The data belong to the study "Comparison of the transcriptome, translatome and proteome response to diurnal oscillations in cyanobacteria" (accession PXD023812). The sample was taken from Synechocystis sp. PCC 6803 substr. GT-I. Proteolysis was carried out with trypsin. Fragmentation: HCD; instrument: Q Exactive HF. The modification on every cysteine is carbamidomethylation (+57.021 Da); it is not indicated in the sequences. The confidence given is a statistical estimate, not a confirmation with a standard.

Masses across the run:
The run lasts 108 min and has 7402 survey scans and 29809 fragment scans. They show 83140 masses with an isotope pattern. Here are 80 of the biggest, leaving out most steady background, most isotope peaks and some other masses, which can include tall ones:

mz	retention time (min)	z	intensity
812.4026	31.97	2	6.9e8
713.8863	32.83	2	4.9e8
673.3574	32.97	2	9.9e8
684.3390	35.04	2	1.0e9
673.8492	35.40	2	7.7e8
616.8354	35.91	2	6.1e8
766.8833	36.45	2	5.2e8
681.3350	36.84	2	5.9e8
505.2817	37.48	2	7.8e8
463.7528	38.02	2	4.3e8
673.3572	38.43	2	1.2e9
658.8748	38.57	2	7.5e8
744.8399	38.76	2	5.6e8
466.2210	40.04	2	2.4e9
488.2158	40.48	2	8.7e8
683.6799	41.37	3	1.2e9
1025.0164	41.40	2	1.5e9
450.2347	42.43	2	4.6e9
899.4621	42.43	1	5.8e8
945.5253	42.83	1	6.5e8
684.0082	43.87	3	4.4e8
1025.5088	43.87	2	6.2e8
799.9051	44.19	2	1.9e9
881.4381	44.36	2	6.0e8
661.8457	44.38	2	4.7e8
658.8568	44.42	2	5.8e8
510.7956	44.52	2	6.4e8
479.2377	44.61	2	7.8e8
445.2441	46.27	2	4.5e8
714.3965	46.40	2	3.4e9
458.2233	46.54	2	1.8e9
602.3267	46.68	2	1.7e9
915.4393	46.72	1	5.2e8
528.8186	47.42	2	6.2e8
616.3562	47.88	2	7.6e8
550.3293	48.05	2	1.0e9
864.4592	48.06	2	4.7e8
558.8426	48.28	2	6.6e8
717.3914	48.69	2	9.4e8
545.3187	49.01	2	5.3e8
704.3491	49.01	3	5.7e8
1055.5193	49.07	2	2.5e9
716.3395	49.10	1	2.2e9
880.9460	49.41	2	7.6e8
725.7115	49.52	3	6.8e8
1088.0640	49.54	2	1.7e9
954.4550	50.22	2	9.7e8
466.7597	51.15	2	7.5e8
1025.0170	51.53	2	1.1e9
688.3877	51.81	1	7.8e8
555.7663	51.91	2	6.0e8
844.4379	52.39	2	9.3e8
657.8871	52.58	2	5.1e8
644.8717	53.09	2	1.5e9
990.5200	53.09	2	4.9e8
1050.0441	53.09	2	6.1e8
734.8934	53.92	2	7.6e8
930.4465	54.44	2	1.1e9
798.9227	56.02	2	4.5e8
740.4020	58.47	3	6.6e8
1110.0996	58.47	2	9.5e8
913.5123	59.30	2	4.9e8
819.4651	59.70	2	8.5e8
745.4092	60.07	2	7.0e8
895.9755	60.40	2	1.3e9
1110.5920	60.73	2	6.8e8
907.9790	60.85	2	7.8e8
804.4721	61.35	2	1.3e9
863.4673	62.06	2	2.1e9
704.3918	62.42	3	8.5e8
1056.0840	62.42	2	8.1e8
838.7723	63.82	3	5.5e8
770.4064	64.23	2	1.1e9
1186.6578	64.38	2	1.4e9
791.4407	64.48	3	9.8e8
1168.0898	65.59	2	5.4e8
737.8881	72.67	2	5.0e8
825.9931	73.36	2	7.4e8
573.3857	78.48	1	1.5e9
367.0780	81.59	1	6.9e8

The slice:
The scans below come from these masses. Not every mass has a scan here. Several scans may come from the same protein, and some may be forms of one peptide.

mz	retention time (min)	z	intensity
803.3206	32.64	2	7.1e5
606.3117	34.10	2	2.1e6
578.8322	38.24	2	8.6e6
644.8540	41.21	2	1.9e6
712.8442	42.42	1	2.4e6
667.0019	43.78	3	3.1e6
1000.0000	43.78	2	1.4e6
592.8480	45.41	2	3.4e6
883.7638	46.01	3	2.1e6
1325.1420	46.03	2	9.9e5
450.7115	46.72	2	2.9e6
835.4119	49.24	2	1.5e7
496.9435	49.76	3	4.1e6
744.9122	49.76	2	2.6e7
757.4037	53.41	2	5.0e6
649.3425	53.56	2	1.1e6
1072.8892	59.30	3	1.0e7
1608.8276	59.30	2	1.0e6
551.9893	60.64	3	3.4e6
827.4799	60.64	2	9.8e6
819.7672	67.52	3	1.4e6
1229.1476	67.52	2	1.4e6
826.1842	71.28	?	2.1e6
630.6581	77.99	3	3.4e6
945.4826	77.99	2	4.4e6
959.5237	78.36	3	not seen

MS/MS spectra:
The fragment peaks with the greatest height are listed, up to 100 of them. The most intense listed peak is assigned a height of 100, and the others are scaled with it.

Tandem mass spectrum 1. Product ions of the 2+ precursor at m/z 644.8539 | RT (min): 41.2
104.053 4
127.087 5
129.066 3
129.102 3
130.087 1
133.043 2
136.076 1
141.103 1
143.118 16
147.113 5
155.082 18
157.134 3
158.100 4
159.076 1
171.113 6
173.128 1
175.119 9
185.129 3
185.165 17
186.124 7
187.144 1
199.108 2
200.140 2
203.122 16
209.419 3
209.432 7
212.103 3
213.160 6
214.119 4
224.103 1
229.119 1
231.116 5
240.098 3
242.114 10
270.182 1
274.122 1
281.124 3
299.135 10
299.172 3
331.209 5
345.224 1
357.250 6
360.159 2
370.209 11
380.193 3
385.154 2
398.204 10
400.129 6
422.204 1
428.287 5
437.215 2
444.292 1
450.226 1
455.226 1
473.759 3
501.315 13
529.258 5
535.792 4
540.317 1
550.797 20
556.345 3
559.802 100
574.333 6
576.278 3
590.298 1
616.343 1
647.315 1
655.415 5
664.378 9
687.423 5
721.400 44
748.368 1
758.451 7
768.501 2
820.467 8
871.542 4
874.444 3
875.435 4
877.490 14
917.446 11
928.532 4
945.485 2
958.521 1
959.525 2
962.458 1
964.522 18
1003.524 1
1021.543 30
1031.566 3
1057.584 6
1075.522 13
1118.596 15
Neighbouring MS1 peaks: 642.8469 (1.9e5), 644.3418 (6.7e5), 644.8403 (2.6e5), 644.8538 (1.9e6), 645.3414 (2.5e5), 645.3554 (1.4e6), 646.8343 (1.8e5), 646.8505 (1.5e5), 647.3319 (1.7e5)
Fragment ions:
* 175.119 = y1 +R
* 331.209 = y3 +GV
* 444.292 = y4 +L
* 501.315 = y5 +G
* 664.378 = y6 +Y
* 721.400 = y7 +G
* 820.467 = y8 +V
* 877.490 = y9 +G
* 964.522 = y10 +S
* 1021.543 = y11 +G
* 1118.596 = y12 +P
* 559.802 = y12++
* 616.343 = y13++ +L
* 171.113 = b2 +GL
* 473.759 = y10-H2O++
* 1003.524 = y11-H2O
* 550.797 = y12-H2O++
* 143.118 = a2
* 127.087 = internal PG-CO
* 155.082 = internal PG
* 214.119 = internal GVG
* 224.103 = internal PGS-H2O
* 242.114 = internal PGS
* 270.182 = internal LGV
* 299.135 = internal PGSG
* 398.204 = internal PGSGV
* 455.226 = internal PGSGVG
* 136.076 = imm Y
Peptide call: GLPGSGVGYGLGVR
Reliability: 0.99
From: Chloroplast import-associated channel IAP75 (IAP75, P73472)

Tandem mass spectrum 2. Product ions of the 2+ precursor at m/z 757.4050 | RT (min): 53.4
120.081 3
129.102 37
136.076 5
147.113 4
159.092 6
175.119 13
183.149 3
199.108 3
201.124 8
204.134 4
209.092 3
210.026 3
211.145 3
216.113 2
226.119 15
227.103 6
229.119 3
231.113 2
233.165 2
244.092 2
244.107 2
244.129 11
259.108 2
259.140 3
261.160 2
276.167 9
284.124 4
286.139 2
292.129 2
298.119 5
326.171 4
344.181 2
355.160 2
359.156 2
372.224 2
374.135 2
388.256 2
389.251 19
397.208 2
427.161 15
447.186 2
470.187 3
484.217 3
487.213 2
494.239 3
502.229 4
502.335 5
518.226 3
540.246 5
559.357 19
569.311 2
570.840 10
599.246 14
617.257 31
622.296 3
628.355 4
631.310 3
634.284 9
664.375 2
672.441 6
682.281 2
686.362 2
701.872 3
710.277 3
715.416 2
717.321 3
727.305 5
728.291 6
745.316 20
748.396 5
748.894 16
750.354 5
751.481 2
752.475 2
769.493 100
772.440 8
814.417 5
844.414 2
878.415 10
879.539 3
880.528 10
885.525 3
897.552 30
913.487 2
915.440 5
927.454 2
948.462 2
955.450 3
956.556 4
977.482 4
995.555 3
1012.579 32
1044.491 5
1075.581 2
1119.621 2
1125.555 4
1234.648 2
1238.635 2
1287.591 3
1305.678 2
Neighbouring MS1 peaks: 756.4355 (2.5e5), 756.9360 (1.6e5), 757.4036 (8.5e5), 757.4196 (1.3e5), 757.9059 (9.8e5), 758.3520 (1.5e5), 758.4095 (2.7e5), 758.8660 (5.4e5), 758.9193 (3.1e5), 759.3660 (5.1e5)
Fragment ions:
* 175.119 = y1 +R
* 276.167 = y2 +T
* 389.251 = y3 +L
* 502.335 = y4 +I
* 559.357 = y5 +G
* 672.441 = y6 +L
* 769.493 = y7 +P
* 897.552 = y8 +Q
* 1012.579 = y9 +D
* 570.840 = y10++ +K
* 628.355 = y11++ +D
* 259.108 = b2 +[Gln->pyro-Glu]-QF
* 374.135 = b3 +D
* 502.229 = b4 +K
* 617.257 = b5 +D
* 745.316 = b6 +Q
* 955.450 = b8 +PL
* 1125.555 = b10 +GI
* 1238.635 = b11 +L
* 259.140 = y2-NH3
* 372.224 = y3-NH3
* 751.481 = y7-H2O
* 879.539 = y8-H2O
* 880.528 = y8-NH3
* 995.555 = y9-NH3
* 484.217 = b4-H2O
* 599.246 = b5-H2O
* 727.305 = b6-H2O
* 728.291 = b6-NH3
* 231.113 = a2
* 717.321 = a6
* 927.454 = a8
* 748.396 = precursor-H2O++
* 748.894 = precursor-NH3++
* 183.149 = internal PL-CO
* 211.145 = internal PL
* 226.119 = internal QP
* 244.092 = internal DQ
* 244.129 = internal DK
* 359.156 = internal DKD
* 487.213 = internal DKDQ
* 120.081 = imm F
Peptide call: [Gln->pyro-Glu]-QFDKDQPLGILTR
Reliability: 0.99
From: L-threonylcarbamoyladenylate synthase (slr0006, Q55667)

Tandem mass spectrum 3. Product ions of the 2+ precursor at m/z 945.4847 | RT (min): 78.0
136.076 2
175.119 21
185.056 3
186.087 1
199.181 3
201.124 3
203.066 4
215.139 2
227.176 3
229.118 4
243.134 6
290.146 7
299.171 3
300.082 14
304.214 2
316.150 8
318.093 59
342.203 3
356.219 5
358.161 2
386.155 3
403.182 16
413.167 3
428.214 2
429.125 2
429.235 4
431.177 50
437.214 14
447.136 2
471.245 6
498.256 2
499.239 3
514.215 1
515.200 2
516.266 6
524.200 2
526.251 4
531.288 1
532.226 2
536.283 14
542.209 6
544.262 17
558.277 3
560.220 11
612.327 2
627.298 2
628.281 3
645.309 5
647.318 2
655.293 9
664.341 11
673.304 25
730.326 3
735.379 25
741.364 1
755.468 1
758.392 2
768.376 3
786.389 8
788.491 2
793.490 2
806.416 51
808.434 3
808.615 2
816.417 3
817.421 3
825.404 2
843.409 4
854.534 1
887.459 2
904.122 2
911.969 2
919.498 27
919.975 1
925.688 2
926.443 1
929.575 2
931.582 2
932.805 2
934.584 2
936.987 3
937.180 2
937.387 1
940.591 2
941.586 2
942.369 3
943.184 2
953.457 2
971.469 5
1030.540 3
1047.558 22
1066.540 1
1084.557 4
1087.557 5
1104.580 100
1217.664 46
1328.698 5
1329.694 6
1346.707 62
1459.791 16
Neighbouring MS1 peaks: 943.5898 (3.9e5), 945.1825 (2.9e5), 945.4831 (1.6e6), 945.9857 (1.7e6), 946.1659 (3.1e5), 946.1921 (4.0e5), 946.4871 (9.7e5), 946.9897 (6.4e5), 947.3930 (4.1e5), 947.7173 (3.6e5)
Fragment ions:
* 175.119 = y1 +R
* 290.146 = y2 +D
* 437.214 = y3 +F
* 536.283 = y4 +V
* 664.341 = y5 +Q
* 735.379 = y6 +A
* 806.416 = y7 +A
* 919.498 = y8 +I
* 1047.558 = y9 +Q
* 1104.580 = y10 +G
* 1217.664 = y11 +L
* 1346.707 = y12 +E
* 1459.791 = y13 +I
* 203.066 = b2 +DS
* 318.093 = b3 +D
* 431.177 = b4 +L
* 544.262 = b5 +I
* 673.304 = b6 +E
* 786.389 = b7 +L
* 843.409 = b8 +G
* 971.469 = b9 +Q
* 1084.557 = b10 +I
* 647.318 = y5-NH3
* 1030.540 = y9-NH3
* 1087.557 = y10-NH3
* 1328.698 = y12-H2O
* 185.056 = b2-H2O
* 300.082 = b3-H2O
* 413.167 = b4-H2O
* 526.251 = b5-H2O
* 655.293 = b6-H2O
* 768.376 = b7-H2O
* 825.404 = b8-H2O
* 953.457 = b9-H2O
* 1066.540 = b10-H2O
* 403.182 = a4
* 516.266 = a5
* 645.309 = a6
* 758.392 = a7
* 186.087 = internal GQ
* 199.181 = internal LI-CO
* 201.124 = internal DL-CO
* 215.139 = internal IE-CO
* 227.176 = internal LI
* 229.118 = internal DL
* 243.134 = internal IE
* 299.171 = internal LGQ
* 316.150 = internal SDL
* 342.203 = internal DLI
* 356.219 = internal LIE
* 428.214 = internal ELGQ
* 429.235 = internal SDLI
* 471.245 = internal DLIE
* 1329.694 = y12-H2O isotope
Peptide call: DSDLIELGQIAAQVFDR
Reliability: 0.99
From: Cyanophycin synthetase (cphA, P73833)

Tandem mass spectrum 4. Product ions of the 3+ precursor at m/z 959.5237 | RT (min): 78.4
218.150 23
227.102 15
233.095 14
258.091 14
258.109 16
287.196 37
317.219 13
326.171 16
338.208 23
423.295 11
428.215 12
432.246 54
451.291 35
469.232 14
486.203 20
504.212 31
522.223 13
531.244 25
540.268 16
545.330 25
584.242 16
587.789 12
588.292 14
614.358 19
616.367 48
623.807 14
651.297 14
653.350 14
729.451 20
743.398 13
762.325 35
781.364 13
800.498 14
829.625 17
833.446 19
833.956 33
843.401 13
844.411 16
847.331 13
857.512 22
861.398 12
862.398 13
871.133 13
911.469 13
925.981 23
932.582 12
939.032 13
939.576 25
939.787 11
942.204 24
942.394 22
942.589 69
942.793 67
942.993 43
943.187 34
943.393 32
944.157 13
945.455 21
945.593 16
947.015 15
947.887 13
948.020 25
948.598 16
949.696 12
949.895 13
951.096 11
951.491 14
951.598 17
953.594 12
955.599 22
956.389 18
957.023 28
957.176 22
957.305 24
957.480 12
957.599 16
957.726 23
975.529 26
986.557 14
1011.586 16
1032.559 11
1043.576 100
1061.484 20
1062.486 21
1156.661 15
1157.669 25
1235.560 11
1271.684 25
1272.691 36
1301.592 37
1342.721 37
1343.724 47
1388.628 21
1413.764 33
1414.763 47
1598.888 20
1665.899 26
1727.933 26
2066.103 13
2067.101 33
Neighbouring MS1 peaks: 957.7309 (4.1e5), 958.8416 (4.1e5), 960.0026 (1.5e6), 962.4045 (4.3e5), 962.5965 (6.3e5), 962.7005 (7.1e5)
Fragment ions:
* 1011.586 = y9
* 1665.899 = y15
* 833.446 = y15++
* 947.015 = y18++ +GAV
* 975.529 = y19++ +G
* 338.208 = b3 +[Gln->pyro-Glu]-QIL
* 451.291 = b4 +L
* 614.358 = b5 +Y
* 743.398 = b6 +E
* 1272.691 = b24++
* 423.295 = a4
Peptide call: [Gln->pyro-Glu]-QILLYEALGGAVPTFAHTPLILNQEGK
Reliability: 0.90
From: Glutamate--tRNA ligase (gltX, Q55778)

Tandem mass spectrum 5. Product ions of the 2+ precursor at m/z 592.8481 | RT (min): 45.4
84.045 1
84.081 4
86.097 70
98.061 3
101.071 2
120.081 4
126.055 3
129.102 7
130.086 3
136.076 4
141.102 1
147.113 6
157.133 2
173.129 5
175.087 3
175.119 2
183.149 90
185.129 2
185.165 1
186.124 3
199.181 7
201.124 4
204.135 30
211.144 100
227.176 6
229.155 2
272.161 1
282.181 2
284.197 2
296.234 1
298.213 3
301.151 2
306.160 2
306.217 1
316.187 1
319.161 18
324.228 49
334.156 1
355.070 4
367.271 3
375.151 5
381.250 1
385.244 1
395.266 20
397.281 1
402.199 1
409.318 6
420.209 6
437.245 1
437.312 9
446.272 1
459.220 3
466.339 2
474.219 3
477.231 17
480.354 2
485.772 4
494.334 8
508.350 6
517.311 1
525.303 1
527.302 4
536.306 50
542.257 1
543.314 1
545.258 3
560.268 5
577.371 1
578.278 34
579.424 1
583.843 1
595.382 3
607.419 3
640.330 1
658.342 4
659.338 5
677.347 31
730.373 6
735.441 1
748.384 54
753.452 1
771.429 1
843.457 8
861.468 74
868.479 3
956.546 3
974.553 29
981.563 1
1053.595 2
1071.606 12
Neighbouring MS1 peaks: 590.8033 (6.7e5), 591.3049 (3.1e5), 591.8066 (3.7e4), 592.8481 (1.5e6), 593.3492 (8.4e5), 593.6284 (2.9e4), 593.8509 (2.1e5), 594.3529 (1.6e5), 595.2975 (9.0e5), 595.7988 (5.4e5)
Fragment ions:
* 147.113 = y1 +K
* 204.135 = y2 +G
* 319.161 = y3 +N[Deamidated]
* 420.209 = y4 +T
* 477.231 = y5 +G
* 578.278 = y6 +T
* 677.347 = y7 +V
* 748.384 = y8 +A
* 861.468 = y9 +L
* 974.553 = y10 +I
* 1071.606 = y11 +P
* 536.306 = y11++
* 211.144 = b2 +IP
* 324.228 = b3 +I
* 437.312 = b4 +L
* 508.350 = b5 +A
* 607.419 = b6 +V
* 981.563 = b10
* 129.102 = y1-H2O
* 130.086 = y1-NH3
* 186.124 = y2-H2O
* 301.151 = y3-H2O
* 402.199 = y4-H2O
* 459.220 = y5-H2O
* 560.268 = y6-H2O
* 659.338 = y7-H2O
* 730.373 = y8-H2O
* 843.457 = y9-H2O
* 956.546 = y10-H2O
* 1053.595 = y11-H2O
* 527.302 = y11-H2O++
* 306.217 = b3-H2O
* 183.149 = a2
* 296.234 = a3
* 409.318 = a4
* 480.354 = a5
* 579.424 = a6
* 583.843 = precursor-H2O++
* 157.133 = internal LA-CO
* 173.129 = internal VT-CO
* 185.129 = internal LA
* 199.181 = internal IL-CO
* 201.124 = internal VT
* 227.176 = internal IL
* 272.161 = internal AVT
* 284.197 = internal LAV
* 298.213 = internal ILA
* 375.151 = internal TGTN[Deamidated]
* 385.244 = internal LAVT
* 395.266 = internal PILA
* 397.281 = internal ILAV
* 494.334 = internal PILAV
* 595.382 = internal PILAVT
* 84.081 = imm K-NH3
* 86.097 = imm L/I
Peptide call: IPILAVTGTN[Deamidated]GK
Reliability: 0.99
From: Cyanophycin synthetase (cphA, P73833)

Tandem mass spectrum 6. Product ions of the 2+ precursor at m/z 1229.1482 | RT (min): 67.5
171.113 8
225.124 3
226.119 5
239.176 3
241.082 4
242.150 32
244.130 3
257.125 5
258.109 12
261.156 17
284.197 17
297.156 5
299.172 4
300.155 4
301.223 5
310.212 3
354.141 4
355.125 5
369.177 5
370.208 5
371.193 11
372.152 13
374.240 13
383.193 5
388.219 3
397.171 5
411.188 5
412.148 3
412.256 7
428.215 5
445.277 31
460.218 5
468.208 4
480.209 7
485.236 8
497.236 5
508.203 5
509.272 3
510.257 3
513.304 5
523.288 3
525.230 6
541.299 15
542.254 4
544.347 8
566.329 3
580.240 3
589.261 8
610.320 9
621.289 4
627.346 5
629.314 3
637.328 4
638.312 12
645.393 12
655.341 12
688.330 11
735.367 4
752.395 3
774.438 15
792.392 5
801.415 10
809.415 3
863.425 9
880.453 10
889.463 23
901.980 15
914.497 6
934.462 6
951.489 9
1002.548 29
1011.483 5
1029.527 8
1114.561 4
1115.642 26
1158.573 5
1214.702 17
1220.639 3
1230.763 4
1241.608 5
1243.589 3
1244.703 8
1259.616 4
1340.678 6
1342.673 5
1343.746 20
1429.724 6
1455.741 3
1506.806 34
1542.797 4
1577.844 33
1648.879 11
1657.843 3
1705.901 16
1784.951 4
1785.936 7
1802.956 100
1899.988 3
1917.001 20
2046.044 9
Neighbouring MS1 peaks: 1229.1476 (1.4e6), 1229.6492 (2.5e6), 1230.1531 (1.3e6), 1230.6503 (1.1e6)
Fragment ions:
* 261.156 = y2 +NK
* 374.240 = y3 +L
* 445.277 = y4 +A
* 544.347 = y5 +V
* 645.393 = y6 +T
* 774.438 = y7 +E
* 889.463 = y8 +D
* 1002.548 = y9 +L
* 1115.642 = y10 +I
* 1214.702 = y11 +V
* 1343.746 = y12 +E
* 1506.806 = y13 +Y
* 1577.844 = y14 +A
* 1648.879 = y15 +A
* 1705.901 = y16 +G
* 1802.956 = y17 +P
* 901.980 = y17++
* 1917.001 = y18 +N
* 2046.044 = y19 +E
* 171.113 = b2 +GI
* 284.197 = b3 +L
* 412.256 = b4 +Q
* 541.299 = b5 +E
* 655.341 = b6 +N
* 752.395 = b7 +P
* 809.415 = b8 +G
* 880.453 = b9 +A
* 951.489 = b10 +A
* 1114.561 = b11 +Y
* 1243.589 = b12 +E
* 1342.673 = b13 +V
* 1455.741 = b14 +I
* 244.130 = y2-NH3
* 1784.951 = y17-H2O
* 1785.936 = y17-NH3
* 1899.988 = y18-NH3
* 523.288 = b5-H2O
* 637.328 = b6-H2O
* 638.312 = b6-NH3
* 735.367 = b7-NH3
* 792.392 = b8-NH3
* 863.425 = b9-NH3
* 934.462 = b10-NH3
* 513.304 = a5
* 627.346 = a6
* 1220.639 = precursor-NH3++
* 226.119 = internal PGA
* 242.150 = internal LQ
* 258.109 = internal QE
* 297.156 = internal PGAA
* 299.172 = internal ALN
* 354.141 = internal QEN-H2O
* 371.193 = internal LQE
* 372.152 = internal QEN
* 460.218 = internal PGAAY
* 485.236 = internal LQEN
* 589.261 = internal PGAAYE
Peptide call: GILQENPGAAYEVILDETVALNK
Reliability: 0.99
From: Cyanophycin synthetase (cphA, P73833)

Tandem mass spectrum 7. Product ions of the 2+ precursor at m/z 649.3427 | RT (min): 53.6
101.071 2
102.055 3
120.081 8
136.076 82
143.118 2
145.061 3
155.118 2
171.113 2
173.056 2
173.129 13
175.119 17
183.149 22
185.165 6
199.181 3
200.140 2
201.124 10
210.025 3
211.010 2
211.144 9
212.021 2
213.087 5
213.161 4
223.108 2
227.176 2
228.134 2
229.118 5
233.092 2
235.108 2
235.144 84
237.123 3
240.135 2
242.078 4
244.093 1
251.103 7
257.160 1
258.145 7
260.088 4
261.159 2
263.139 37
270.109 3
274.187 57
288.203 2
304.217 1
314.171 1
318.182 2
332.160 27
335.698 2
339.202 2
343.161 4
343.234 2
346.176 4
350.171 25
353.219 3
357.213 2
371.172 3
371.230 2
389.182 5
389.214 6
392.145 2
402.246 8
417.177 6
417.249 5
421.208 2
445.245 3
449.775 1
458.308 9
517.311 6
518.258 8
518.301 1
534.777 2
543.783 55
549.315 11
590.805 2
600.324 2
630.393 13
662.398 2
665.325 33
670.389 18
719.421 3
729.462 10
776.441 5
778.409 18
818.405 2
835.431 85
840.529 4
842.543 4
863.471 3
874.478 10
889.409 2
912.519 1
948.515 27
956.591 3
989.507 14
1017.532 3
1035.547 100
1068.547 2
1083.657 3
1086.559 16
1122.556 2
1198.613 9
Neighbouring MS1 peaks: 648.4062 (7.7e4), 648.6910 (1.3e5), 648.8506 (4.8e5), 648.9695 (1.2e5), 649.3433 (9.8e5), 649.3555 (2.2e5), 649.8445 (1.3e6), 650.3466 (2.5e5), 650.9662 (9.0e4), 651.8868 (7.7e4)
Fragment ions:
* 175.119 = y1 +R
* 274.187 = y2 +V
* 389.214 = y3 +D
* 518.258 = y4 +E
* 665.325 = y5 +F
* 778.409 = y6 +L
* 835.431 = y7 +G
* 948.515 = y8 +L
* 1035.547 = y9 +S
* 1198.613 = y10 +Y
* 263.139 = b2 +VY
* 350.171 = b3 +S
* 257.160 = y2-NH3
* 818.405 = y7-NH3
* 1017.532 = y9-H2O
* 590.805 = y10-H2O++
* 332.160 = b3-H2O
* 445.245 = b4-H2O
* 235.144 = a2
* 143.118 = internal LG-CO
* 171.113 = internal LG
* 173.129 = internal SL-CO
* 201.124 = internal SL
* 223.108 = internal YS-CO
* 233.092 = internal YS-H2O
* 240.135 = internal SLG-H2O
* 251.103 = internal YS
* 258.145 = internal SLG
* 261.159 = internal LF
* 318.182 = internal GLF
* 371.230 = internal SLGL
* 392.145 = internal FED
* 421.208 = internal YSLG
* 102.055 = imm E
* 120.081 = imm F
* 136.076 = imm Y
Peptide call: VYSLGLFEDVR
Reliability: 0.99
From: Chloroplast import-associated channel IAP75 (IAP75, P73472)

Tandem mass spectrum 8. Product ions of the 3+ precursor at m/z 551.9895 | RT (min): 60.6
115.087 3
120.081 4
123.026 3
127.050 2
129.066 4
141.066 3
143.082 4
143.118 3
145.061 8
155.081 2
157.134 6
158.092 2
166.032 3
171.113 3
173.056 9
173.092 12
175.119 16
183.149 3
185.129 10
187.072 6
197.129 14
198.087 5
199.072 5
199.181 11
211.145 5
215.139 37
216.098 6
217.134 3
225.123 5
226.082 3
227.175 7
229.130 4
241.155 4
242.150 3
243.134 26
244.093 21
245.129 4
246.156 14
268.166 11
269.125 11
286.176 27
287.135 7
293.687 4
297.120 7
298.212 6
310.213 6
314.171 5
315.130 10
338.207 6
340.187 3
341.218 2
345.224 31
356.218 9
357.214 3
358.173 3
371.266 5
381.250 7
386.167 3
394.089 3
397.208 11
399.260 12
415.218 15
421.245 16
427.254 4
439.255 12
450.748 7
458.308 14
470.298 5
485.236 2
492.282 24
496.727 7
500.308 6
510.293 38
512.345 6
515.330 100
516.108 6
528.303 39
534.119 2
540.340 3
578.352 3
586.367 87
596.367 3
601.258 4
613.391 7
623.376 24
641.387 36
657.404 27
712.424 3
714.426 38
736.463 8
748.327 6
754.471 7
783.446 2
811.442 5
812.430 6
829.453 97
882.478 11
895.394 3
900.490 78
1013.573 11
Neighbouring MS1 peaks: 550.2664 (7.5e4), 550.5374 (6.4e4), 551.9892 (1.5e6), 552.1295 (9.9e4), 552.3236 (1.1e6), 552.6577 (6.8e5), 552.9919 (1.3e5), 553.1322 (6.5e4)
Fragment ions:
* 175.119 = y1 +R
* 246.156 = y2 +A
* 345.224 = y3 +V
* 458.308 = y4 +L
* 515.330 = y5 +G
* 586.367 = y6 +A
* 293.687 = y6++
* 657.404 = y7 +A
* 714.426 = y8 +G
* 829.453 = y9 +N[Deamidated]
* 900.490 = y10 +A
* 450.748 = y10++
* 1013.573 = y11 +I
* 243.134 = b2 +EL
* 356.218 = b3 +I
* 528.303 = b5 +TA
* 641.387 = b6 +L
* 754.471 = b7 +I
* 158.092 = y1-NH3
* 229.130 = y2-NH3
* 812.430 = y9-NH3
* 225.123 = b2-H2O
* 338.207 = b3-H2O
* 439.255 = b4-H2O
* 510.293 = b5-H2O
* 623.376 = b6-H2O
* 736.463 = b7-H2O
* 215.139 = a2
* 500.308 = a5
* 613.391 = a6
* 115.087 = internal AA-CO
* 129.066 = internal GA
* 143.082 = internal AA
* 143.118 = internal GL-CO
* 145.061 = internal N[Deamidated]G-CO
* 155.081 = internal TA-H2O
* 157.134 = internal AL-CO
* 171.113 = internal GL
* 173.056 = internal N[Deamidated]G
* 173.092 = internal TA
* 185.129 = internal AL
* 187.072 = internal AN[Deamidated]
* 199.181 = internal LI-CO
* 227.175 = internal LI
* 242.150 = internal AGL
* 244.093 = internal AN[Deamidated]G
* 268.166 = internal ITA-H2O
* 286.176 = internal ITA
* 298.212 = internal ALI
* 315.130 = internal AN[Deamidated]GA
* 341.218 = internal AGLV
* 399.260 = internal LITA
Peptide call: ELITALIAN[Deamidated]GAAGLVAR
Reliability: 0.99
From: Slr1275 protein (slr1275, P74187)

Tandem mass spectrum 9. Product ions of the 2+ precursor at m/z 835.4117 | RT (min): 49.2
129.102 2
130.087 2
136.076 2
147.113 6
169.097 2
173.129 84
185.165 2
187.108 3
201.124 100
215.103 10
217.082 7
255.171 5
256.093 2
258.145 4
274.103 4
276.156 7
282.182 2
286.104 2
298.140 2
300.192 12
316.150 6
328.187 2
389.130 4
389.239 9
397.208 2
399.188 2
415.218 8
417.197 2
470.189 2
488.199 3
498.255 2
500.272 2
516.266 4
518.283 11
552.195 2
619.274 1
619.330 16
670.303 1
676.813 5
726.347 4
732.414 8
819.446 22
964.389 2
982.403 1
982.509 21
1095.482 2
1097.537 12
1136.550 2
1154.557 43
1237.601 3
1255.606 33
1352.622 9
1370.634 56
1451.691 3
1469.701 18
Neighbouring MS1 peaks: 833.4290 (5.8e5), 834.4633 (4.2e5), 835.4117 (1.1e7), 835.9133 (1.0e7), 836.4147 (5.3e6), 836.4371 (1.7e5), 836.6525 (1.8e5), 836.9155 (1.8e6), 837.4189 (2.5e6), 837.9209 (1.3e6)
Fragment ions:
* 147.113 = y1 +K
* 276.156 = y2 +E
* 389.239 = y3 +L
* 518.283 = y4 +E
* 619.330 = y5 +T
* 732.414 = y6 +L
* 819.446 = y7 +S
* 982.509 = y8 +Y
* 1097.537 = y9 +D
* 1154.557 = y10 +G
* 1255.606 = y11 +T
* 1370.634 = y12 +D
* 1469.701 = y13 +V
* 201.124 = b2 +SL
* 300.192 = b3 +V
* 415.218 = b4 +D
* 516.266 = b5 +T
* 129.102 = y1-H2O
* 130.087 = y1-NH3
* 258.145 = y2-H2O
* 500.272 = y4-H2O
* 1136.550 = y10-H2O
* 1237.601 = y11-H2O
* 1352.622 = y12-H2O
* 676.813 = y12-H2O++
* 1451.691 = y13-H2O
* 726.347 = y13-H2O++
* 282.182 = b3-H2O
* 397.208 = b4-H2O
* 498.255 = b5-H2O
* 670.303 = b7-H2O
* 173.129 = a2
* 187.108 = internal VD-CO
* 215.103 = internal VD
* 217.082 = internal DT
* 256.093 = internal DTG-H2O
* 274.103 = internal DTG
* 298.140 = internal VDT-H2O
* 316.150 = internal VDT
* 328.187 = internal LVD
* 389.130 = internal DTGD
* 136.076 = imm Y
Peptide call: SLVDTGDYSLTELEK
Reliability: 0.99
From: Cyanophycin synthetase (cphA, P73833)

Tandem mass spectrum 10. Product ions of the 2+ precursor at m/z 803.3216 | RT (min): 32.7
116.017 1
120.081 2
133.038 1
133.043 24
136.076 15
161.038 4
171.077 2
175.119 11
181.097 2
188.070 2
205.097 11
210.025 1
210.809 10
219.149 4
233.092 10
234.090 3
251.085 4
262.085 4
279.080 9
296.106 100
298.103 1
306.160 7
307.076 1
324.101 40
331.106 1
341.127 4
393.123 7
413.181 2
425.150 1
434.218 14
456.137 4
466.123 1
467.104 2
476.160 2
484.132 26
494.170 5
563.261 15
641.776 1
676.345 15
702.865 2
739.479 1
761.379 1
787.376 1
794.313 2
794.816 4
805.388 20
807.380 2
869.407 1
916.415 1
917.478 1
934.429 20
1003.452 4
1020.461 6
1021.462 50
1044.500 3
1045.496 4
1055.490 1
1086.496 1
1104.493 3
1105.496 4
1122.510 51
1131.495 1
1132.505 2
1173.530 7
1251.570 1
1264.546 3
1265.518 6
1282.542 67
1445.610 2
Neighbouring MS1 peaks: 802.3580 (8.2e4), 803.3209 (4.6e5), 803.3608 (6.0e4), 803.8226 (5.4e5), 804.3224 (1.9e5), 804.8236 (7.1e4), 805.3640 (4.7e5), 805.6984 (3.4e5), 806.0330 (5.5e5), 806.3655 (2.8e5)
Fragment ions:
* 175.119 = y1 +R
* 306.160 = y2 +M
* 434.218 = y3 +Q
* 563.261 = y4 +E
* 676.345 = y5 +L
* 805.388 = y6 +E
* 934.429 = y7 +E
* 1021.462 = y8 +S
* 1122.510 = y9 +T
* 1282.542 = y10 +C
* 641.776 = y10++
* 1445.610 = y11 +Y
* 324.101 = b2 +CY
* 484.132 = b3 +C
* 787.376 = y6-H2O
* 916.415 = y7-H2O
* 1003.452 = y8-H2O
* 1104.493 = y9-H2O
* 1265.518 = y10-NH3
* 466.123 = b3-H2O
* 133.043 = a1
* 296.106 = a2
* 456.137 = a3
* 794.313 = precursor-H2O++
* 234.090 = internal CT-CO
* 262.085 = internal CT
* 425.150 = internal YCT
* 136.076 = imm Y
* 1105.496 = y9-H2O isotope
Peptide call: CYCTSEELEQMR
Reliability: 0.99
From: Glutamate--tRNA ligase (gltX, Q55778)

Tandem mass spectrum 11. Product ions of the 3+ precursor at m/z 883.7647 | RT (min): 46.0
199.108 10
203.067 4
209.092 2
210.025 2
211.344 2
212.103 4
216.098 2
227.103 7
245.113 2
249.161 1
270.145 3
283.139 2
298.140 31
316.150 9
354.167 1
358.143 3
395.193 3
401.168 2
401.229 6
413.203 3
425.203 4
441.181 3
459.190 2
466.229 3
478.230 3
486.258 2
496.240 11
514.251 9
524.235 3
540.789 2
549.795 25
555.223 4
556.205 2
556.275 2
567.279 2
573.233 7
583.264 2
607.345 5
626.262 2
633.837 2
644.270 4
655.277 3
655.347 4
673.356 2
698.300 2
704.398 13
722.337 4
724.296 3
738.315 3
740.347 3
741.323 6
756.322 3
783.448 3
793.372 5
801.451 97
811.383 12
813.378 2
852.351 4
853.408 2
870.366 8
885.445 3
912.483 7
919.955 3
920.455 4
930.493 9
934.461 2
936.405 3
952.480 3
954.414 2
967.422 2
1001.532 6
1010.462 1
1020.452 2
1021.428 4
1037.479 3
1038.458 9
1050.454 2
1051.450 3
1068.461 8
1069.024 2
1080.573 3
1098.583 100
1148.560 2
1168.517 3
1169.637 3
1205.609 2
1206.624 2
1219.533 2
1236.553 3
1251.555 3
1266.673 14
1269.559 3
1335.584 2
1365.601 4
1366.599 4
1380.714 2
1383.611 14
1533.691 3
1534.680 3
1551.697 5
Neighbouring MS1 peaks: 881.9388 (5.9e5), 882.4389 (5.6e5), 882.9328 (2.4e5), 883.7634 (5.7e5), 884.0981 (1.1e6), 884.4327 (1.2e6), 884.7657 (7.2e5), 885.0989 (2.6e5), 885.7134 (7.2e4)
Fragment ions:
* 607.345 = y5
* 704.398 = y6 +P
* 801.451 = y7 +P
* 401.229 = y7++
* 930.493 = y8 +E
* 1001.532 = y9 +A
* 1098.583 = y10 +P
* 549.795 = y10++
* 1266.673 = y12 +PA
* 633.837 = y12++
* 1380.714 = y13 +N
* 919.955 = y17++
* 203.067 = b2 +SD
* 316.150 = b3 +L
* 413.203 = b4 +P
* 514.251 = b5 +T
* 740.347 = b7 +PE
* 811.383 = b8 +A
* 1037.479 = b10 +PE
* 1168.517 = b11 +M
* 1269.559 = b12 +T
* 1383.611 = b13 +N
* 1551.697 = b15 +PA
* 912.483 = y8-H2O
* 1080.573 = y10-H2O
* 540.789 = y10-H2O++
* 298.140 = b3-H2O
* 395.193 = b4-H2O
* 496.240 = b5-H2O
* 722.337 = b7-H2O
* 793.372 = b8-H2O
* 1251.555 = b12-H2O
* 1365.601 = b13-H2O
* 1533.691 = b15-H2O
* 1534.680 = b15-NH3
* 486.258 = a5
* 199.108 = internal PT
* 209.092 = internal PE-H2O
* 212.103 = internal NP
* 216.098 = internal TN
* 227.103 = internal PE
* 283.139 = internal NPA
* 358.143 = internal PEM
* 425.203 = internal PTPE
* 459.190 = internal PEMT
* 466.229 = internal PAPAE
* 524.235 = internal PEAPE
* 556.275 = internal PPPTY
* 573.233 = internal PEMTN
* 655.277 = internal PEAPEM
* 655.347 = internal PPPTYV
* 920.455 = y17++ isotope
* 1366.599 = b13-H2O isotope
Peptide call: SDLPTPEAPEMTNPAPAEPPPTYVK
Reliability: 0.99
From: Ssr0109 protein (ssr0109, P72574)

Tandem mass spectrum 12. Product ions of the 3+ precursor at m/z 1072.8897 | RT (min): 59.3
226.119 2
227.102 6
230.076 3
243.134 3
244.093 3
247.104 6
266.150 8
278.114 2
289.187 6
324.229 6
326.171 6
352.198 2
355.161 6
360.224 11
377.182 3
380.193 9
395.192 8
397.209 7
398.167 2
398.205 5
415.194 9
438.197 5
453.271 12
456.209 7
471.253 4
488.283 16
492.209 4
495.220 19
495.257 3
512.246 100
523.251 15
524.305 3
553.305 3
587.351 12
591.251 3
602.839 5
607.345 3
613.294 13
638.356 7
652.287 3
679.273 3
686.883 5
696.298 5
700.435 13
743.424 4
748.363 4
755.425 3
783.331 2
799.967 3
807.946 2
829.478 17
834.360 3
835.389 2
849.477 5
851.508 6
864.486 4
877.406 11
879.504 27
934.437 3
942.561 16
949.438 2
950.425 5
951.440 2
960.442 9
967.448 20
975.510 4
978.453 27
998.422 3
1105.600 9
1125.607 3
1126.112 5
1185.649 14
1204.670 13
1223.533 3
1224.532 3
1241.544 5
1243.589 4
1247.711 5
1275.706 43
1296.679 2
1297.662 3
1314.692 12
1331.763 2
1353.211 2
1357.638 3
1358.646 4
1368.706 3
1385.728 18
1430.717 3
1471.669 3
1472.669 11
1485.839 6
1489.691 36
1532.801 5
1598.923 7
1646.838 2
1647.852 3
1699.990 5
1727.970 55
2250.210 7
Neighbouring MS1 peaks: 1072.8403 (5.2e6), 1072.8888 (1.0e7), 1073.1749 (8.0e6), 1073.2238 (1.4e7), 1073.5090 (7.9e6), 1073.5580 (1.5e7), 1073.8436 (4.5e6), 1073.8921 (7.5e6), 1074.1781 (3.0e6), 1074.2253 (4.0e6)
Fragment ions:
* 247.104 = y2 +NN
* 415.194 = y4 +PA
* 512.246 = y5 +P
* 613.294 = y6 +T
* 967.448 = y10
* 1489.691 = y16
* 638.356 = b6
* 879.504 = b9 +AGI
* 1105.600 = b11 +PE
* 553.305 = b11++
* 1204.670 = b12 +V
* 602.839 = b12++
* 1275.706 = b13 +A
* 686.883 = b14++ +P
* 1485.839 = b15 +I
* 743.424 = b15++
* 1598.923 = b16 +L
* 799.967 = b16++
* 1727.970 = b17 +E
* 864.486 = b17++
* 2250.210 = b23
* 1125.607 = b23++
* 1353.211 = b28++
* 230.076 = y2-NH3
* 398.167 = y4-NH3
* 495.220 = y5-NH3
* 949.438 = y10-H2O
* 950.425 = y10-NH3
* 1471.669 = y16-H2O
* 1472.669 = y16-NH3
* 851.508 = a9
* 1247.711 = a13
* 226.119 = internal PAG
* 227.102 = internal PE
* 243.134 = internal LE
* 266.150 = internal PPA
* 324.229 = internal PIL
* 326.171 = internal PEV
* 355.161 = internal PAEG
* 380.193 = internal PPAN
* 395.192 = internal EPPA
* 397.209 = internal GIPE
* 453.271 = internal PILE
* 456.209 = internal PGAET
* 523.251 = internal PPAEGA
* 607.345 = internal PEVAPI
* 1126.112 = b23++ isotope
Peptide call: GVLDRPAGIPEVAPILEPPAEGAPGAETPPANN
Reliability: 0.90
From: Slr1275 protein (slr1275, P74187)

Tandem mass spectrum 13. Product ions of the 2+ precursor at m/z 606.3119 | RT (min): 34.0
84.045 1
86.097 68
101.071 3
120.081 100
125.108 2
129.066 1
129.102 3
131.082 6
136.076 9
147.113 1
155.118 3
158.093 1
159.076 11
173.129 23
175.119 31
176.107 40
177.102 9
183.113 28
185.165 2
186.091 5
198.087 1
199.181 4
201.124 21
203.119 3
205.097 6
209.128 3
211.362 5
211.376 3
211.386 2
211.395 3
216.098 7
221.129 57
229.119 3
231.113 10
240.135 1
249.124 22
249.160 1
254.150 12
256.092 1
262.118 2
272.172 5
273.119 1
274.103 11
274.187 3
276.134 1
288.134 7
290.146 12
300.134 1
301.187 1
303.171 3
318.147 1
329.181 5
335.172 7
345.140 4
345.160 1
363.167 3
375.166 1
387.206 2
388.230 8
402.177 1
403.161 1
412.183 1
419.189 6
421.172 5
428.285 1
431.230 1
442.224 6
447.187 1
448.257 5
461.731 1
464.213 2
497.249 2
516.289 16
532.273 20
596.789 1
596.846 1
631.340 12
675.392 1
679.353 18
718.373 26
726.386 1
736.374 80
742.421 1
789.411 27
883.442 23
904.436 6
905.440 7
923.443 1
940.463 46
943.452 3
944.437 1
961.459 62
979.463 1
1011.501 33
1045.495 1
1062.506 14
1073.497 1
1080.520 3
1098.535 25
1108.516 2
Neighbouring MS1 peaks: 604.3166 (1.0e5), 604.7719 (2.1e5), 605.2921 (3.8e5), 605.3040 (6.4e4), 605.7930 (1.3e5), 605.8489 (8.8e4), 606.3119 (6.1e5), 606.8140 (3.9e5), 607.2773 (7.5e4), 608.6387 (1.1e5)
Fragment ions:
* 175.119 = y1 +R
* 274.187 = y2 +V
* 388.230 = y3 +N
* 516.289 = y4 +Q
* 679.353 = y5 +Y
* 736.374 = y6 +G
* 883.442 = y7 +F
* 442.224 = y7++
* 940.463 = y8 +G
* 1011.501 = y9 +A
* 1098.535 = y10 +S
* 201.124 = b2 +LS
* 329.181 = b4 +AG
* 158.093 = y1-NH3
* 923.443 = y8-NH3
* 1080.520 = y10-H2O
* 183.113 = b2-H2O
* 254.150 = b3-H2O
* 173.129 = a2
* 301.187 = a4
* 129.066 = internal AG
* 131.082 = internal SA-CO
* 159.076 = internal SA
* 177.102 = internal GF-CO
* 198.087 = internal SAG-H2O
* 205.097 = internal GF
* 216.098 = internal SAG
* 262.118 = internal GFG
* 276.134 = internal AGF
* 363.167 = internal SAGF
* 84.045 = imm Q-NH3
* 86.097 = imm L/I
* 101.071 = imm Q
* 120.081 = imm F
* 136.076 = imm Y
Peptide call: LSAGFGYQNVR
Reliability: 0.99
From: Chloroplast import-associated channel IAP75 (IAP75, P73472)

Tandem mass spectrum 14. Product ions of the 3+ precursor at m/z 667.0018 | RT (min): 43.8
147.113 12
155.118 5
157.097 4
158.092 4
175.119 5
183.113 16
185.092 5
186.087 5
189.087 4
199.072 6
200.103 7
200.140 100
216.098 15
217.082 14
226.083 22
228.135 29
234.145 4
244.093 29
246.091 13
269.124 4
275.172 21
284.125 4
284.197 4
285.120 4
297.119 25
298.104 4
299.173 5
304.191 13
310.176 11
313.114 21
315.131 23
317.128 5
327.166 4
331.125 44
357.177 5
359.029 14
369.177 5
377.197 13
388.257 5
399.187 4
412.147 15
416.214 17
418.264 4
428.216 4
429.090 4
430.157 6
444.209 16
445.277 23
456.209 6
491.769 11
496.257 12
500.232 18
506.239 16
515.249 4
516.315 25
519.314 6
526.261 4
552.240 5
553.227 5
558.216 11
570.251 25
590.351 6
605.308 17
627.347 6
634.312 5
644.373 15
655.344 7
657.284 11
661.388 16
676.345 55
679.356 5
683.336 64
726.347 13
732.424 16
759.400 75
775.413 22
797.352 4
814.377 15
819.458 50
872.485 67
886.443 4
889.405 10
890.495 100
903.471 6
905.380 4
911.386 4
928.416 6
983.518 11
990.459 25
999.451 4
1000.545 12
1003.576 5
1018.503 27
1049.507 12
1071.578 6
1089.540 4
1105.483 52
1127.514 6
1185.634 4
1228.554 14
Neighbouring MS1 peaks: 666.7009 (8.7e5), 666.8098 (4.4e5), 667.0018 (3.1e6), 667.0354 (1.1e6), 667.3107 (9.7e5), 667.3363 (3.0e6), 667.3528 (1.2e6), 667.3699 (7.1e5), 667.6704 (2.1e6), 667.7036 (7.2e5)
Fragment ions:
* 147.113 = y1 +K
* 275.172 = y3 +GA
* 388.257 = y4 +L
* 445.277 = y5 +G
* 516.315 = y6 +A
* 644.373 = y7 +Q
* 759.400 = y8 +D
* 872.485 = y9 +I
* 1000.545 = y10 +Q
* 1071.578 = y11 +A
* 185.092 = b2 +SP
* 327.166 = b4 +AA
* 456.209 = b5 +E
* 570.251 = b6 +N
* 683.336 = b7 +I
* 814.377 = b8 +M
* 928.416 = b9 +N
* 999.451 = b10 +A
* 1127.514 = b11 +Q
* 200.140 = y2-H2O
* 627.347 = y7-NH3
* 983.518 = y10-NH3
* 491.769 = y10-H2O++
* 552.240 = b6-H2O
* 553.227 = b6-NH3
* 797.352 = b8-NH3
* 911.386 = b9-NH3
* 157.097 = a2
* 228.135 = a3
* 299.173 = a4
* 428.216 = a5
* 655.344 = a7
* 297.119 = internal AEN-H2O
* 315.131 = internal AEN
* 317.128 = internal MNA
* 357.177 = internal ENI
* 369.177 = internal PAAE
Peptide call: SPAAENIMNAQIDQAGLGAK
Reliability: 0.99
From: Putative low molecular weight protein-tyrosine-phosphatase slr0328 (slr0328, Q55535)
Likely co-fragmented peptide: DTNIASAAATALSK/2 at m/z 667.35, with b2 217.082, y2 234.145, b3 331.125, y4 418.264, b4 444.209, b5 515.249, y5 519.314, y6 590.351, y7 661.388, y8 732.424, y9 819.458, y10 890.495, y11 1003.576

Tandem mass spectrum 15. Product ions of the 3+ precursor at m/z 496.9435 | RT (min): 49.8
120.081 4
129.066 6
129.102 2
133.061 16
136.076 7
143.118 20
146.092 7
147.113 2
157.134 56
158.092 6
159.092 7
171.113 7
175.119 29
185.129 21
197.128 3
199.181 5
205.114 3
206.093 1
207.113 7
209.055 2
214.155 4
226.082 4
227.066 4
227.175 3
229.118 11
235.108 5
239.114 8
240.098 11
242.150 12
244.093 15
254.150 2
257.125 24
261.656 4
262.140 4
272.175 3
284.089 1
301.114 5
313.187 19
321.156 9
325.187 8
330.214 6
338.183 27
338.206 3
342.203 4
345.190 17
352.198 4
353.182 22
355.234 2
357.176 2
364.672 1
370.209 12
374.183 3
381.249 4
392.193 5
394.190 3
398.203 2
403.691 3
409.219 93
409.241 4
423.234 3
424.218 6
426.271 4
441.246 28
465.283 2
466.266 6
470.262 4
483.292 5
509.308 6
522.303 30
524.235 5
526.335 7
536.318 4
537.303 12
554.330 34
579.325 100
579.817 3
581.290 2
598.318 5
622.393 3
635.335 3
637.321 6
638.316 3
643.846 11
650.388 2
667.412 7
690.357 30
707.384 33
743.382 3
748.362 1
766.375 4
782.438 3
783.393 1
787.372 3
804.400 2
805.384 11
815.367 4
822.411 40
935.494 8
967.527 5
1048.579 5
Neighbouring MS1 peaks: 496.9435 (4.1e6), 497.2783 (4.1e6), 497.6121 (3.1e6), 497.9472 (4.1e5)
Fragment ions:
* 175.119 = y1 +R
* 338.183 = y2 +Y
* 409.219 = y3 +A
* 205.114 = y3++
* 522.303 = y4 +L
* 261.656 = y4++
* 579.325 = y5 +G
* 707.384 = y6 +Q
* 822.411 = y7 +D
* 935.494 = y8 +L
* 1048.579 = y9 +L
* 185.129 = b2 +AI
* 313.187 = b3 +Q
* 441.246 = b4 +Q
* 554.330 = b5 +L
* 667.412 = b6 +L
* 782.438 = b7 +D
* 967.527 = b9 +QG
* 158.092 = y1-NH3
* 321.156 = y2-NH3
* 392.193 = y3-NH3
* 690.357 = y6-NH3
* 804.400 = y7-H2O
* 805.384 = y7-NH3
* 579.817 = y10-H2O++
* 643.846 = y11-H2O++
* 423.234 = b4-H2O
* 424.218 = b4-NH3
* 536.318 = b5-H2O
* 537.303 = b5-NH3
* 650.388 = b6-NH3
* 157.134 = a2
* 526.335 = a5
* 143.118 = internal GL-CO
* 171.113 = internal GL
* 199.181 = internal LL-CO
* 207.113 = internal AY-CO
* 214.155 = internal IQ-CO
* 227.175 = internal LL
* 229.118 = internal LD
* 235.108 = internal AY
* 242.150 = internal IQ
* 244.093 = internal DQ
* 257.125 = internal QQ
* 301.114 = internal DQG
* 342.203 = internal LLD
* 355.234 = internal QLL
* 357.176 = internal LDQ
* 370.209 = internal IQQ
* 470.262 = internal QLLD
* 483.292 = internal IQQL
* 136.076 = imm Y
Peptide call: AIQQLLDQGLAYR
Reliability: 0.99
From: Glutamate--tRNA ligase (gltX, Q55778)

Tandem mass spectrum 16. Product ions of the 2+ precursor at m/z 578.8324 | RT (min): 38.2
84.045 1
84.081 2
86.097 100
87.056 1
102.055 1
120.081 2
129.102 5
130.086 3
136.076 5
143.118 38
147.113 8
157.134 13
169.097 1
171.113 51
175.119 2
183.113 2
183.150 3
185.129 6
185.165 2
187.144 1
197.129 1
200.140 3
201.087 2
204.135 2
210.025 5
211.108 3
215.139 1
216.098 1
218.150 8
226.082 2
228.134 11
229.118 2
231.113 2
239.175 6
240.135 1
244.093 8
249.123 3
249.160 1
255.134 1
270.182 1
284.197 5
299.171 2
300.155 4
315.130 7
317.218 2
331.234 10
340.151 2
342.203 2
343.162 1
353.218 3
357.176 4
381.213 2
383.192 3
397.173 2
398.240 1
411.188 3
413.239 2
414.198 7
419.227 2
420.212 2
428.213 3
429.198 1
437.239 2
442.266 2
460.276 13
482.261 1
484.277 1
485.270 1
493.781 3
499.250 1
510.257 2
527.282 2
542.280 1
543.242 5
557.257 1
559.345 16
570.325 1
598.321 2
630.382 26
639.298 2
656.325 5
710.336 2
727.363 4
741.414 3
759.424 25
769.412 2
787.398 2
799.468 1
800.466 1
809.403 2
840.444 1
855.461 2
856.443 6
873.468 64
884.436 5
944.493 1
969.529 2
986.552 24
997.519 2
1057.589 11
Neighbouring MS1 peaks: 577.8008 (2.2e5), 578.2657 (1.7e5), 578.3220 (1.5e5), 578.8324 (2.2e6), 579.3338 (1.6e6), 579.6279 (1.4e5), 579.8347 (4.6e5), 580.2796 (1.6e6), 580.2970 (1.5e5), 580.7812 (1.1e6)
Fragment ions:
* 147.113 = y1 +K
* 218.150 = y2 +A
* 331.234 = y3 +L
* 460.276 = y4 +E
* 559.345 = y5 +V
* 630.382 = y6 +A
* 759.424 = y7 +E
* 873.468 = y8 +N
* 437.239 = y8++
* 986.552 = y9 +I
* 493.781 = y9++
* 1057.589 = y10 +A
* 171.113 = b2 +VA
* 284.197 = b3 +I
* 398.240 = b4 +N
* 527.282 = b5 +E
* 598.321 = b6 +A
* 129.102 = y1-H2O
* 130.086 = y1-NH3
* 200.140 = y2-H2O
* 442.266 = y4-H2O
* 741.414 = y7-H2O
* 855.461 = y8-H2O
* 856.443 = y8-NH3
* 969.529 = y9-NH3
* 485.270 = y9-NH3++
* 381.213 = b4-NH3
* 510.257 = b5-NH3
* 809.403 = b8-NH3
* 143.118 = a2
* 570.325 = a6
* 157.134 = internal AI-CO
* 185.129 = internal AI
* 201.087 = internal EA
* 211.108 = internal VE-H2O
* 216.098 = internal NE-CO
* 226.082 = internal NE-H2O
* 228.134 = internal IN
* 229.118 = internal VE
* 244.093 = internal NE
* 299.171 = internal AIN
* 300.155 = internal EAV
* 315.130 = internal NEA
* 342.203 = internal VEL
* 357.176 = internal INE
* 413.239 = internal AVEL
* 414.198 = internal NEAV
* 428.213 = internal AINE
* 429.198 = internal EAVE
* 84.045 = imm E-H2O
* 84.081 = imm K-NH3
* 86.097 = imm L/I
* 87.056 = imm N
* 102.055 = imm E
Peptide call: VAINEAVELAK
Reliability: 0.99
From: Transcription antitermination protein NusB (nusB, P74395)

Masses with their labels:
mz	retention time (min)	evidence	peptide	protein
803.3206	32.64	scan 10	CYCTSEELEQMR	gltX
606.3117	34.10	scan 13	LSAGFGYQNVR	IAP75
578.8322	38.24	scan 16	VAINEAVELAK	nusB
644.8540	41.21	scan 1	GLPGSGVGYGLGVR	IAP75
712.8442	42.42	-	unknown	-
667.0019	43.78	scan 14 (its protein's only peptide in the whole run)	SPAAENIMNAQIDQAGLGAK	slr0328 (rests on one peptide)
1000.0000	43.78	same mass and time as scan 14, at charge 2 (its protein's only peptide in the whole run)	SPAAENIMNAQIDQAGLGAK	slr0328 (rests on one peptide)
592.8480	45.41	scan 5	IPILAVTGTN[Deamidated]GK	cphA
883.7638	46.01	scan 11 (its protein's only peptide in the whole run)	SDLPTPEAPEMTNPAPAEPPPTYVK	Ssr0109 protein (P72574) (rests on one peptide)
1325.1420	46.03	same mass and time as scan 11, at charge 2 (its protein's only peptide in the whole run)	SDLPTPEAPEMTNPAPAEPPPTYVK	Ssr0109 protein (P72574) (rests on one peptide)
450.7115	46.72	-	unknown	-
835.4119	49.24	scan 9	SLVDTGDYSLTELEK	cphA
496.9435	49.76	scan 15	AIQQLLDQGLAYR	gltX
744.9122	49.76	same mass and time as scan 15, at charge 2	AIQQLLDQGLAYR	gltX
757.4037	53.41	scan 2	[Gln->pyro-Glu]-QFDKDQPLGILTR	L-threonylcarbamoyladenylate synthase (Q55667)
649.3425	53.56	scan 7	VYSLGLFEDVR	IAP75
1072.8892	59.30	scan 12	GVLDRPAGIPEVAPILEPPAEGAPGAETPPANN	Slr1275 protein (P74187)
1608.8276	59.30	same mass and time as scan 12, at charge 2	GVLDRPAGIPEVAPILEPPAEGAPGAETPPANN	Slr1275 protein (P74187)
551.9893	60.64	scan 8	ELITALIAN[Deamidated]GAAGLVAR	Slr1275 protein (P74187)
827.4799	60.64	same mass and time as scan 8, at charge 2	ELITALIAN[Deamidated]GAAGLVAR	Slr1275 protein (P74187)
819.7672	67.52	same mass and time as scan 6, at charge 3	GILQENPGAAYEVILDETVALNK	cphA
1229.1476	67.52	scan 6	GILQENPGAAYEVILDETVALNK	cphA
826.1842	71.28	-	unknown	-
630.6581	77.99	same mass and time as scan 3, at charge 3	DSDLIELGQIAAQVFDR	cphA
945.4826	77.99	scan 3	DSDLIELGQIAAQVFDR	cphA
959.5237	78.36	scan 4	[Gln->pyro-Glu]-QILLYEALGGAVPTFAHTPLILNQEGK	gltX

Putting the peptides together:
- Scans 1, 7 and 13: 3 peptides of Chloroplast import-associated channel IAP75 (IAP75, P73472). These scans cover residues 465-475, 619-629 and 818-831 of its 861 residues.
- Scans 3, 5, 6 and 9: 4 peptides of Cyanophycin synthetase (cphA, P73833). These scans cover residues 135-149, 488-499, 779-795 and 819-841 of its 873 residues.
- Scans 4, 10 and 15: 3 peptides of Glutamate--tRNA ligase (gltX, Q55778). These scans cover residues 85-109 and 223-249 of its 483 residues.
- Scans 8 and 12: 2 peptides of Slr1275 protein (slr1275, P74187). These scans cover residues 228-244 and 252-284 of its 284 residues.